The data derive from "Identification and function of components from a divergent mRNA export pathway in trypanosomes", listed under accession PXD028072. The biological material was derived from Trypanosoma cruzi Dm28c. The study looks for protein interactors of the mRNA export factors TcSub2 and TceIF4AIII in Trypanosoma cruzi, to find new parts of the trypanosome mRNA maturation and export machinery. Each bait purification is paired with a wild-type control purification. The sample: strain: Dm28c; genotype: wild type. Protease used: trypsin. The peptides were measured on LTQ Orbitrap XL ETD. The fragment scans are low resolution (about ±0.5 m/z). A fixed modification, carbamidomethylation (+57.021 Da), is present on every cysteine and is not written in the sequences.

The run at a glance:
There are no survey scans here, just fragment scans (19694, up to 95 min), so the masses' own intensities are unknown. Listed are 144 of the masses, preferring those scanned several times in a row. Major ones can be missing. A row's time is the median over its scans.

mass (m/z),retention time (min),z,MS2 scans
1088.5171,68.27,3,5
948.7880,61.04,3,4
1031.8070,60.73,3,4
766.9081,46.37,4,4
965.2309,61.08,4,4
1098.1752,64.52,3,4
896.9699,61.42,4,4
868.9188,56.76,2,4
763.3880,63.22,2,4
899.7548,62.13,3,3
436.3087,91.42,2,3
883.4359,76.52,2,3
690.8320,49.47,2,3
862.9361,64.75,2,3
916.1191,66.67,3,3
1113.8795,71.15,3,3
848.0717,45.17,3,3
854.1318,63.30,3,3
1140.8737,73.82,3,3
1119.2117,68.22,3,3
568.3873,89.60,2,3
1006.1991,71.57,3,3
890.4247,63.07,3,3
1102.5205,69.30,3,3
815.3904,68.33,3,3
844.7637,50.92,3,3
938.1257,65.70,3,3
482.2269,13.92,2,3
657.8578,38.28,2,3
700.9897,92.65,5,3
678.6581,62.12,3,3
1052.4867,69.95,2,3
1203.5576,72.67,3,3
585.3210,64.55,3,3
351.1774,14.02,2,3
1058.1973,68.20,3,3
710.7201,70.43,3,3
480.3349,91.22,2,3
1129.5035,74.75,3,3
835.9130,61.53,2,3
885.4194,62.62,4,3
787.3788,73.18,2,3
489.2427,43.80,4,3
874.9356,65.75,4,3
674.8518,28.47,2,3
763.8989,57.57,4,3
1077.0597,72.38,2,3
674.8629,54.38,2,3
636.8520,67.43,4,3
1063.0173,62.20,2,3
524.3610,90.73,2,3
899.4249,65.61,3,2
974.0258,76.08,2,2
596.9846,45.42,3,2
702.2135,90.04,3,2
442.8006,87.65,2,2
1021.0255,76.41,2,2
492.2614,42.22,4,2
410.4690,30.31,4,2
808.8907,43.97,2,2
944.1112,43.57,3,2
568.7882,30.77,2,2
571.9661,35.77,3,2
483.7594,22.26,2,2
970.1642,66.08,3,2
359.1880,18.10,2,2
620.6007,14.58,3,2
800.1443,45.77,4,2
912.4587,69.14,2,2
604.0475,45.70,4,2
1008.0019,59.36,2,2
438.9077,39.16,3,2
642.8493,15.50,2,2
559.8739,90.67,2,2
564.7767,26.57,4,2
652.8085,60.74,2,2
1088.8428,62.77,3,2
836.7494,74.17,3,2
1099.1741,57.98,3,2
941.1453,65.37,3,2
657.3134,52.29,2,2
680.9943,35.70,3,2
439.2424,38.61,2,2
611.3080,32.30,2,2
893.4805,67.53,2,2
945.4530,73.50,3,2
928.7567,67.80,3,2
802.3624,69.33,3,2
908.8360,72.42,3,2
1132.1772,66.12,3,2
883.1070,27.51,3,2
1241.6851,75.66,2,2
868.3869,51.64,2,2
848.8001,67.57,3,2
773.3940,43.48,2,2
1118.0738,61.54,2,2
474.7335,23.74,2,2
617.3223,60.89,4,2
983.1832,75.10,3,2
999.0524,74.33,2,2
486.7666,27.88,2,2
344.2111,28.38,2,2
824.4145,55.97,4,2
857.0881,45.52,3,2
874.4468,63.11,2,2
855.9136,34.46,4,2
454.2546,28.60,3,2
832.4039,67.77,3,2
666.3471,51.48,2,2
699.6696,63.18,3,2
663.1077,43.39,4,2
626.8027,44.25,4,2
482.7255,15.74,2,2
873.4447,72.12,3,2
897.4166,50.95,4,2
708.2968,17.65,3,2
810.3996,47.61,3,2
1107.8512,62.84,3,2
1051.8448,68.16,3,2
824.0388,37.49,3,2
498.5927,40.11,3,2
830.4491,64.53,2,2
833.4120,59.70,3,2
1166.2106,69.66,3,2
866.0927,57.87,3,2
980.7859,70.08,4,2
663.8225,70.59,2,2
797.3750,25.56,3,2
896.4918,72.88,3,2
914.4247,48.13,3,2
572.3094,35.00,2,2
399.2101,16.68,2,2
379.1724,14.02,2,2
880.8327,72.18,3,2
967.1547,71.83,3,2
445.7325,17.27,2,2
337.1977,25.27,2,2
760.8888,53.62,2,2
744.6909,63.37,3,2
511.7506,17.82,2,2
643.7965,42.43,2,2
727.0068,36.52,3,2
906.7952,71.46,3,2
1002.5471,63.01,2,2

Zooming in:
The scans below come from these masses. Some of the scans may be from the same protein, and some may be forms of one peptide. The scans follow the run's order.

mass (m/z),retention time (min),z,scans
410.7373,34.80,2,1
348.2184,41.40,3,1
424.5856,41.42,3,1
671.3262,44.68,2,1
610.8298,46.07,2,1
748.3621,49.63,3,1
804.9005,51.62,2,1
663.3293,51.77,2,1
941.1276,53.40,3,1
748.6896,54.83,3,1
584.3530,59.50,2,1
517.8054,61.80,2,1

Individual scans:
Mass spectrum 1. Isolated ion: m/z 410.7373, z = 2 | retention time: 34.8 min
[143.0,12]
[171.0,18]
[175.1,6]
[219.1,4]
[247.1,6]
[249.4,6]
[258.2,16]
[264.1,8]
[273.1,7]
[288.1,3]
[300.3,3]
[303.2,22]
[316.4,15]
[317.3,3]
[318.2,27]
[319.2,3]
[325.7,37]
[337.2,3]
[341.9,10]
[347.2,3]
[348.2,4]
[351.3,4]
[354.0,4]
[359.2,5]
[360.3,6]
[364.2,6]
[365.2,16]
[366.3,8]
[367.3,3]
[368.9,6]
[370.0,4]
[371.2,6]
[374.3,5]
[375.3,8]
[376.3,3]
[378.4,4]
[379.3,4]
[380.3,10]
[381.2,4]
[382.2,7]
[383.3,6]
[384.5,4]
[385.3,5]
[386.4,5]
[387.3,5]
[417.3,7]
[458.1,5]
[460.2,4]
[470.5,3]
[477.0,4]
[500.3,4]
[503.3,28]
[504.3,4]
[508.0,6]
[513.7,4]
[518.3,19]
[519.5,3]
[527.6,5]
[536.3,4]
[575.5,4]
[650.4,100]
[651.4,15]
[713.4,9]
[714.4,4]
Candidate peptides:
1) AVFVTGAR: almost certain, 99%
Peak identities:
ion	m/z
a2	143.0
b2	171.0
y1	175.1
b3-H2O	300.3
y3	303.2
b3	318.2
y6^2	325.7
y7^2	375.3
y4-NH3	387.3
b4	417.3
b5-H2O	500.3
y5	503.3
y5 13C	504.3
b5	518.3
b5 13C	519.5
y6	650.4
y6 13C	651.4

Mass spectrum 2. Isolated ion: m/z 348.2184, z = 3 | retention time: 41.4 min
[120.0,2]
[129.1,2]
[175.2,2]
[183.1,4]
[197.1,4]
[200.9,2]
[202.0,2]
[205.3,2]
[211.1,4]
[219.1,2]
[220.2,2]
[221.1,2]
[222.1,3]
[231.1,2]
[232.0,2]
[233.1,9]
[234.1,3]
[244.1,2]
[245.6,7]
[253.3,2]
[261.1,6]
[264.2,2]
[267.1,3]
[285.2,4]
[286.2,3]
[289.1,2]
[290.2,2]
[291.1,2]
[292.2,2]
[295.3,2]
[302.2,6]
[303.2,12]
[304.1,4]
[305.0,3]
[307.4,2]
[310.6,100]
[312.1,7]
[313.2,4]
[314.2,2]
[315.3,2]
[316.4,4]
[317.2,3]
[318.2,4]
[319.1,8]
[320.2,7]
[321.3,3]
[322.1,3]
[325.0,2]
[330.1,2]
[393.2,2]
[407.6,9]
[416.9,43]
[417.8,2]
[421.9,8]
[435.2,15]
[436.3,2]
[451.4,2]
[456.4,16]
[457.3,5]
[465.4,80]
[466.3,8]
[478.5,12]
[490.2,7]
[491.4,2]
Candidate peptides:
1) LPTLKPAFR: almost certain, 99%
Peak identities:
ion	m/z
immonium F	120.0
y1	175.2
b2	211.1
y8^3	310.6
b3	312.1
y3	393.2
y7^2	416.9
b8^2	435.2
y8-H2O^2	456.4
y8^2	465.4
y4	490.2
y4 13C	491.4

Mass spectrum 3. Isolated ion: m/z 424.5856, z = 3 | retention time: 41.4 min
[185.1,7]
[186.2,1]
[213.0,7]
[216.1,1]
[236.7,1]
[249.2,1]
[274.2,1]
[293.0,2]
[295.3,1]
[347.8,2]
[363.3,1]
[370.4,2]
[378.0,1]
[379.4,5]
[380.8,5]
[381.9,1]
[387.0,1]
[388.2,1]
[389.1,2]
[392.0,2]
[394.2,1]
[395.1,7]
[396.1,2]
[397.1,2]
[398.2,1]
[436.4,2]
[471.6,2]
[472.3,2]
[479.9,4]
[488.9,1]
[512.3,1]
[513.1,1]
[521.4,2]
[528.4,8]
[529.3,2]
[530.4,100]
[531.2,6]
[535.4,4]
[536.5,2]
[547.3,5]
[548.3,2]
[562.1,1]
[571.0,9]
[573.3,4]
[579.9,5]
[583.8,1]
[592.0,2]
Candidate peptides:
1) LVTSLANELRR: almost certain, 99%
Peak identities:
ion	m/z
a2	185.1
b2	213.0
y8^2	479.9
y9^2	530.4
y10-H2O^2	571.0
y4	573.3
y10^2	579.9

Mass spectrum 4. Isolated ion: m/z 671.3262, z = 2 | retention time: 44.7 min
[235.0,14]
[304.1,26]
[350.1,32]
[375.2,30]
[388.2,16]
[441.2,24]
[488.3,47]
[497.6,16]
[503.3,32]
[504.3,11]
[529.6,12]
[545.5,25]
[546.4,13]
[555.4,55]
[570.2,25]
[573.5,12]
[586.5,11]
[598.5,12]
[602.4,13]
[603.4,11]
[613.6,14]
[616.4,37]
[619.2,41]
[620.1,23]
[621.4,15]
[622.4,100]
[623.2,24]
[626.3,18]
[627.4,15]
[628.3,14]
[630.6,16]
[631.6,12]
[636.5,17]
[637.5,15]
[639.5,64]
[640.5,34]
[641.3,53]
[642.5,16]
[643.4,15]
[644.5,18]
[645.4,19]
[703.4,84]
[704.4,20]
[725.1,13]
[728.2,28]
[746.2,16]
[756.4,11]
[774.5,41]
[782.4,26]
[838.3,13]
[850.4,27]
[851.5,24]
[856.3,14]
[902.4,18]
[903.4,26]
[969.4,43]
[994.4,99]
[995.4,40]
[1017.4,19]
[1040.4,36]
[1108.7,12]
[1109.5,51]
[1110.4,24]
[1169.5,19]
Candidate peptides:
1) SFGSLM(+15.99)TVDNVR: almost certain, 99%
Peak identities:
ion	m/z
b2	235.0
y3	388.2
y4	503.3
y4 13C	504.3
y5	602.4
b6-H2O	621.4
b6	639.5
b6 13C	640.5
y6	703.4
y6 13C	704.4
y7	850.4

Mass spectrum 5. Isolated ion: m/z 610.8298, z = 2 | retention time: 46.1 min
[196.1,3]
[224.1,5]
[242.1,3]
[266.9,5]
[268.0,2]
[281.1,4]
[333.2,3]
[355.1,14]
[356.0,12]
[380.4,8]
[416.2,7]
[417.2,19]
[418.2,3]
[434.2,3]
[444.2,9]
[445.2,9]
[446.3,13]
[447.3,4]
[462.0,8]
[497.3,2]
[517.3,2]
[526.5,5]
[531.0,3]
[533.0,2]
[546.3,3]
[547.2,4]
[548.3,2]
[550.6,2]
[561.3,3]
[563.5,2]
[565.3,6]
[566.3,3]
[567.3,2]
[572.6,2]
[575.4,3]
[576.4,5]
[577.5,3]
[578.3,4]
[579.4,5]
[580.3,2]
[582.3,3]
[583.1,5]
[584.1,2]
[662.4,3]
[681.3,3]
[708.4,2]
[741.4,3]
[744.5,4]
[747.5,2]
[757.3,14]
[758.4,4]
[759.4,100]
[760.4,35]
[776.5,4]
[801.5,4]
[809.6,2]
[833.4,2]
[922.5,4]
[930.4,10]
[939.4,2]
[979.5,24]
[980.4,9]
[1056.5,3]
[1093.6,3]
Candidate peptides:
1) QLGYPTDISVK: almost certain, 99%
Peak identities:
ion	m/z
b2-H2O	224.1
b2	242.1
y3	333.2
y7^2	380.4
a4	434.2
b4-H2O	444.2
b4-NH3	445.2
y4	446.3
y4 13C	447.3
y8^2 or b4	462.0
y5	561.3
y6	662.4
y7-H2O	741.4
b7-H2O	757.3
y7	759.4
y7 13C	760.4
y8	922.5
y9	979.5
y9 13C	980.4
b10-H2O	1056.5

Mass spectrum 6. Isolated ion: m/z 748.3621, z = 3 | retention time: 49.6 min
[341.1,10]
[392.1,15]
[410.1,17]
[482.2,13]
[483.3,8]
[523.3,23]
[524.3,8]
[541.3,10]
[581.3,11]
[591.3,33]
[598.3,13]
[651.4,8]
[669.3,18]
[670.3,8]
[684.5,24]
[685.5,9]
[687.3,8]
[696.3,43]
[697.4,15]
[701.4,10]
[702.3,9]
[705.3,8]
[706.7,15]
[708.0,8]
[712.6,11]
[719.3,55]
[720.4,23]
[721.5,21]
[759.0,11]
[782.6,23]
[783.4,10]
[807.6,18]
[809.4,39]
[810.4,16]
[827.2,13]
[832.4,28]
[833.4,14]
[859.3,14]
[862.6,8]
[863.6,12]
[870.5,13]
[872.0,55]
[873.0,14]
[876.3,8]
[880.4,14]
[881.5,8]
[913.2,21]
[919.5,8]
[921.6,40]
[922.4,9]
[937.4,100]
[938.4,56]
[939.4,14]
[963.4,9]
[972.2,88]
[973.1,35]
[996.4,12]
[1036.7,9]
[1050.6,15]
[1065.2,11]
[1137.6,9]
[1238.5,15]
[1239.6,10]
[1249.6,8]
Candidate peptides:
1) NGETVEFVKDEYIQSDIEK: almost certain, 99%
Peak identities:
ion	m/z
y5	591.3
y11^2	684.5
y6-H2O	701.4
b12^2	706.7
y6	719.3
y6 13C	720.4
y13^2	807.6
b14^2	827.2
y7	832.4
y7 13C	833.4
b8-NH3	859.3
b15^2	870.5
y14^2	872.0
b8	876.3
y15^2	921.6
y16^2	972.2
y17^2	1036.7
y18^2	1065.2

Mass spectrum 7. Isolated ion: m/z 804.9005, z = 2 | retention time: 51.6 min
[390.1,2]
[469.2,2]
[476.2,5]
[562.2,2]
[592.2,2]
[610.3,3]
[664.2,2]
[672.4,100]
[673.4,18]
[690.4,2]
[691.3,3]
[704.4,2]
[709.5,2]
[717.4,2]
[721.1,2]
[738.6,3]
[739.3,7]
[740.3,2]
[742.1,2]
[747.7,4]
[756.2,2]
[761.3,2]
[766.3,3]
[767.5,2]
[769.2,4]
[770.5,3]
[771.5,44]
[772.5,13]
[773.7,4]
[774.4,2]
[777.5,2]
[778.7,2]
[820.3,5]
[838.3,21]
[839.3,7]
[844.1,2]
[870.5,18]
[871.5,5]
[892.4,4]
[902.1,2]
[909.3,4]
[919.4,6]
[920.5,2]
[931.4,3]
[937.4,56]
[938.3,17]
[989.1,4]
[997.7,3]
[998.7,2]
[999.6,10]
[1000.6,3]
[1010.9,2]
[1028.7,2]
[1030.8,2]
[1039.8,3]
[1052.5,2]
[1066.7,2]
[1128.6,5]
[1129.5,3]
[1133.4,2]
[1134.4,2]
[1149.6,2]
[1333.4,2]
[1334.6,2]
Candidate peptides:
1) GYMEEEVVPVTVTR: almost certain, 99%
Peak identities:
ion	m/z
y4	476.2
b5-H2O	592.2
b5	610.3
y6	672.4
y6 13C	673.4
b6-H2O	721.1
b6	739.3
b6 13C	740.3
y7	771.5
y7 13C	772.5
b7-H2O	820.3
b7	838.3
b7 13C	839.3
y8	870.5
y8 13C	871.5
a8	909.3
b8-H2O	919.4
b8-H2O 13C	920.5
b8	937.4
b8 13C	938.3
y9	999.6
y9 13C	1000.6
y10	1128.6
y10 13C	1129.5
b10	1133.4
b10 13C	1134.4

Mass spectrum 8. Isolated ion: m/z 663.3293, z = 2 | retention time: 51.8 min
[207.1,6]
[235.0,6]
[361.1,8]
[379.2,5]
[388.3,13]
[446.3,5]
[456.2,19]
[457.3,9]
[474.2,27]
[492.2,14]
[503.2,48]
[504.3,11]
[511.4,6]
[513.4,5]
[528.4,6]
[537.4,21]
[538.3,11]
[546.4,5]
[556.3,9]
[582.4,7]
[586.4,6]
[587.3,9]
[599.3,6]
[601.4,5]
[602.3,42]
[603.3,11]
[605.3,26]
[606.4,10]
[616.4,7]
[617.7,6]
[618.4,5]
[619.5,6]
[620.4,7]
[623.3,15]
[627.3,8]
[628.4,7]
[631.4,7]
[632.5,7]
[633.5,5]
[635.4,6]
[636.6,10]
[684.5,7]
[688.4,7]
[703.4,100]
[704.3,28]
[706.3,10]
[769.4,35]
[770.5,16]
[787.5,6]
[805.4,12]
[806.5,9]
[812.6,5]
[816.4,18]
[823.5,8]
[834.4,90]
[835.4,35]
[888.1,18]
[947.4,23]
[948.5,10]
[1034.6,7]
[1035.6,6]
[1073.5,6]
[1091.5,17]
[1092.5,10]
Against scan 4, this peptide measures about 15.99 Da lighter. The peaks in common include scan 4's b2, y3, y4, y5 and y6. Moved by the same mass: scan 4's b6 to 623.3, y7 to 834.4.
Candidate peptides:
1) SFGSLMTVDNVR: almost certain, 99%
Peak identities:
ion	m/z
a2	207.1
b2	235.0
b4-H2O	361.1
b4	379.2
y3	388.3
b5-H2O	474.2
b5	492.2
y4	503.2
y4 13C	504.3
y10-H2O^2	537.4
y10^2	546.4
y5	602.3
y5 13C	603.3
b6-H2O	605.3
b6-H2O 13C	606.4
b6	623.3
y6	703.4
y6 13C	704.3
b7-H2O	706.3
b8-H2O	805.4
y7-H2O	816.4
b8	823.5
y7	834.4
y7 13C	835.4
y8	947.4
y8 13C	948.5
y9	1034.6
y10-H2O	1073.5
y10	1091.5
y10 13C	1092.5

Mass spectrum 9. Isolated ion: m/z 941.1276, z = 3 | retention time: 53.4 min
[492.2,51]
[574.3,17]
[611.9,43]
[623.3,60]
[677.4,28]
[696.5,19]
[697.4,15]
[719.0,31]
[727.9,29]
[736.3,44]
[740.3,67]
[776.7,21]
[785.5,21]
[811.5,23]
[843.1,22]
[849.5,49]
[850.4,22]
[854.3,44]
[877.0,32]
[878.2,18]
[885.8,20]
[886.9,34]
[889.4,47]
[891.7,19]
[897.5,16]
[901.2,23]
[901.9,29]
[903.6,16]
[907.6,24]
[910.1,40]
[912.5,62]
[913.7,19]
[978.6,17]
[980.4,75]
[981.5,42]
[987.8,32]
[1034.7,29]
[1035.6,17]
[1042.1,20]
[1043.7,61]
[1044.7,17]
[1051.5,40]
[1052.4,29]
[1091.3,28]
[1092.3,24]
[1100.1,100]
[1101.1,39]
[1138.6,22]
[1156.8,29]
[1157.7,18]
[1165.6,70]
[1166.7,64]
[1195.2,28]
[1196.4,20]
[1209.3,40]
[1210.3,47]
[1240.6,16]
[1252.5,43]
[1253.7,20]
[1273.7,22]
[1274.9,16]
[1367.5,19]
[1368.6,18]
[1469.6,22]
Candidate peptides:
1) RPNGTITPATSSGLTDGGSAMLLMSEEK: almost certain, 99%
Peak identities:
ion	m/z
y4	492.2
y5	623.3
b14^2	677.4
b15^2	727.9
y6	736.3
b7	740.3
b16^2	785.5
y7	849.5
y7 13C	850.4
b19-H2O^2	877.0
b19^2	885.8
y8	980.4
y8 13C	981.5
b22-H2O^2	1034.7
b22^2	1043.7
y9	1051.5
y9 13C	1052.4
b23^2	1100.1
y10	1138.6
b24-H2O^2	1156.8
b24^2 or b12-H2O	1165.6
b25^2	1209.3
b13	1240.6
y12	1252.5
y12 13C	1253.7
b26^2	1273.7
y13	1367.5
y13 13C	1368.6

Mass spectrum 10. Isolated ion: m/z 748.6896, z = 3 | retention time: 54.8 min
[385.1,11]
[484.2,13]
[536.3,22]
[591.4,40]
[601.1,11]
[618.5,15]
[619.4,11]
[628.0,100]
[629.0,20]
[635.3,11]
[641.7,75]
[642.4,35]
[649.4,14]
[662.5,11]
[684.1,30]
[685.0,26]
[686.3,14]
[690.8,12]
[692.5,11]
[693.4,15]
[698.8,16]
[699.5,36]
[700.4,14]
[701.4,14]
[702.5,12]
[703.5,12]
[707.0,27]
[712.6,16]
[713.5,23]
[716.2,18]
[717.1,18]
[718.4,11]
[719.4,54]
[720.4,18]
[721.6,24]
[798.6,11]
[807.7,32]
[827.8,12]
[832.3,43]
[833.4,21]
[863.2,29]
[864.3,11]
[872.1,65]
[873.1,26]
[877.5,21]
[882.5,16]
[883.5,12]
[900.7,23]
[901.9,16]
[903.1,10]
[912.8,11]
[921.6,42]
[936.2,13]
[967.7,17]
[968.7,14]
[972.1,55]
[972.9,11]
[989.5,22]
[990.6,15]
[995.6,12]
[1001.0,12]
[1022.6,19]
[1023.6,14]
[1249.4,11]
Against scan 6, this peptide measures about 0.98 Da heavier. Shared peaks include that scan's y5, y6, y7, y11^2, y13^2, y14^2, y15^2 and y16^2.
Candidate peptides:
1) N(+0.98)GETVEFVKDEYIQSDIEK: highly likely, 95%
Peak identities:
ion	m/z
b4-H2O	385.1
y5	591.4
y11^2	684.1
b12^2	707.0
y6	719.4
y6 13C	720.4
y13^2	807.7
b14^2	827.8
y7	832.3
y7 13C	833.4
y14^2	872.1
b8	877.5
y15^2	921.6
y16^2	972.1
y8	995.6

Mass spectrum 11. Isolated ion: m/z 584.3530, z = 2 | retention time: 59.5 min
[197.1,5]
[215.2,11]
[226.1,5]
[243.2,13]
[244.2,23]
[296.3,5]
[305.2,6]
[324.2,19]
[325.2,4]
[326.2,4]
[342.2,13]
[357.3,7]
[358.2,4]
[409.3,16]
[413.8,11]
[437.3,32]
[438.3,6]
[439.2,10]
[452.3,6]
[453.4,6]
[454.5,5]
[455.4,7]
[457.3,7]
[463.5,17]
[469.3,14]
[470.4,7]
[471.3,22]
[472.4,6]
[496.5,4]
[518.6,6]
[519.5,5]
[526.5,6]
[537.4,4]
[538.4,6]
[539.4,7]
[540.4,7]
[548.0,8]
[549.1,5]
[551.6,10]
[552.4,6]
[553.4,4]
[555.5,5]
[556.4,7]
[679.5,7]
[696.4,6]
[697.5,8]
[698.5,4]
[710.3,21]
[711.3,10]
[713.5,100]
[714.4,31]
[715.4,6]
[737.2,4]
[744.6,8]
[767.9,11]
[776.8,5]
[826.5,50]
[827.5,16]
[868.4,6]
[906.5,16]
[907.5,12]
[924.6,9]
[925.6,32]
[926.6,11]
Candidate peptides:
1) EIVIELNLPK: almost certain, 99%
Peak identities:
ion	m/z
a2	215.2
b2	243.2
y2	244.2
b3-H2O	324.2
b3	342.2
y3	357.3
y7^2	413.8
b4-H2O	437.3
b4	455.4
y8^2	463.5
y4	471.3
y4 13C	472.4
b6-H2O	679.5
y6-NH3	696.4
b6	697.5
b6 13C	698.5
y6	713.5
y6 13C	714.4
y7	826.5
y7 13C	827.5
b8-H2O	906.5
b8	924.6
y8	925.6
y8 13C	926.6

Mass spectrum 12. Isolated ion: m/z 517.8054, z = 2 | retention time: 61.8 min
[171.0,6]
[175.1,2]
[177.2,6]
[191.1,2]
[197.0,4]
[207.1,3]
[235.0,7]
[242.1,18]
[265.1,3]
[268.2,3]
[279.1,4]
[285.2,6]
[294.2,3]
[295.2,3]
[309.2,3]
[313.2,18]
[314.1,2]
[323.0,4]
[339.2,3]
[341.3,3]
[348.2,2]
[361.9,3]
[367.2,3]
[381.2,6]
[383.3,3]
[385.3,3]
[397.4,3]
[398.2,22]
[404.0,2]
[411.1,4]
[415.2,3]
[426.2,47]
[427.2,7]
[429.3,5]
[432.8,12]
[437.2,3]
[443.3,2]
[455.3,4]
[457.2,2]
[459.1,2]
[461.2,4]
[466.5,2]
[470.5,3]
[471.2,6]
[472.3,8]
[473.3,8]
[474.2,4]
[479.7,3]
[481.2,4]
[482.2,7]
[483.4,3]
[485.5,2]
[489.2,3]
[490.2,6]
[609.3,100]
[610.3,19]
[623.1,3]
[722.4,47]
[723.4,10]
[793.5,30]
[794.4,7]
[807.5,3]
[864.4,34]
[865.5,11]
Candidate peptides:
1) GLAALPAFFK: almost certain, 99%
Peak identities:
ion	m/z
b2	171.0
b3	242.1
a4	285.2
y2	294.2
b4-H2O	295.2
b4	313.2
a5	398.2
b5	426.2
b5 13C	427.2
y8^2	432.8
y5	609.3
y5 13C	610.3
y6	722.4
y6 13C	723.4
y7	793.5
y7 13C	794.4
y8	864.4
y8 13C	865.5

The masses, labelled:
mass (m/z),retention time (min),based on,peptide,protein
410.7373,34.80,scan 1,AVFVTGAR,Thiolase protein-like protein (V5BK66)
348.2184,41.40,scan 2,LPTLKPAFR,Thiolase protein-like protein (V5BK66)
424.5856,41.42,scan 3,LVTSLANELRR,Thiolase protein-like protein (V5BK66)
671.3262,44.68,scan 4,SFGSLM(+15.99)TVDNVR,Thiolase protein-like protein (V5BK66)
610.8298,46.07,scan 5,QLGYPTDISVK,Thiolase protein-like protein (V5BK66)
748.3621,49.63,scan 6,NGETVEFVKDEYIQSDIEK,Thiolase protein-like protein (V5BK66)
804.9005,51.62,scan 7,GYMEEEVVPVTVTR,Thiolase protein-like protein (V5BK66)
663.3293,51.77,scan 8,SFGSLMTVDNVR,Thiolase protein-like protein (V5BK66)
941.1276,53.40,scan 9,RPNGTITPATSSGLTDGGSAMLLMSEEK,Thiolase protein-like protein (V5BK66)
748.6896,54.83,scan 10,N(+0.98)GETVEFVKDEYIQSDIEK,Thiolase protein-like protein (V5BK66)
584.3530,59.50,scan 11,EIVIELNLPK,Thiolase protein-like protein (V5BK66)
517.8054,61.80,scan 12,GLAALPAFFK,Thiolase protein-like protein (V5BK66)

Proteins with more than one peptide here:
- Scans 1, 2, 3, 4, 5, 6, 7, 8, 9, 10, 11 and 12: 10 peptides of Thiolase protein-like protein (TCDM_04889, V5BK66). These scans cover residues 12-19, 25-36, 76-85, 151-160, 221-253, 258-294, 297-307 and 408-418 of its 447 residues.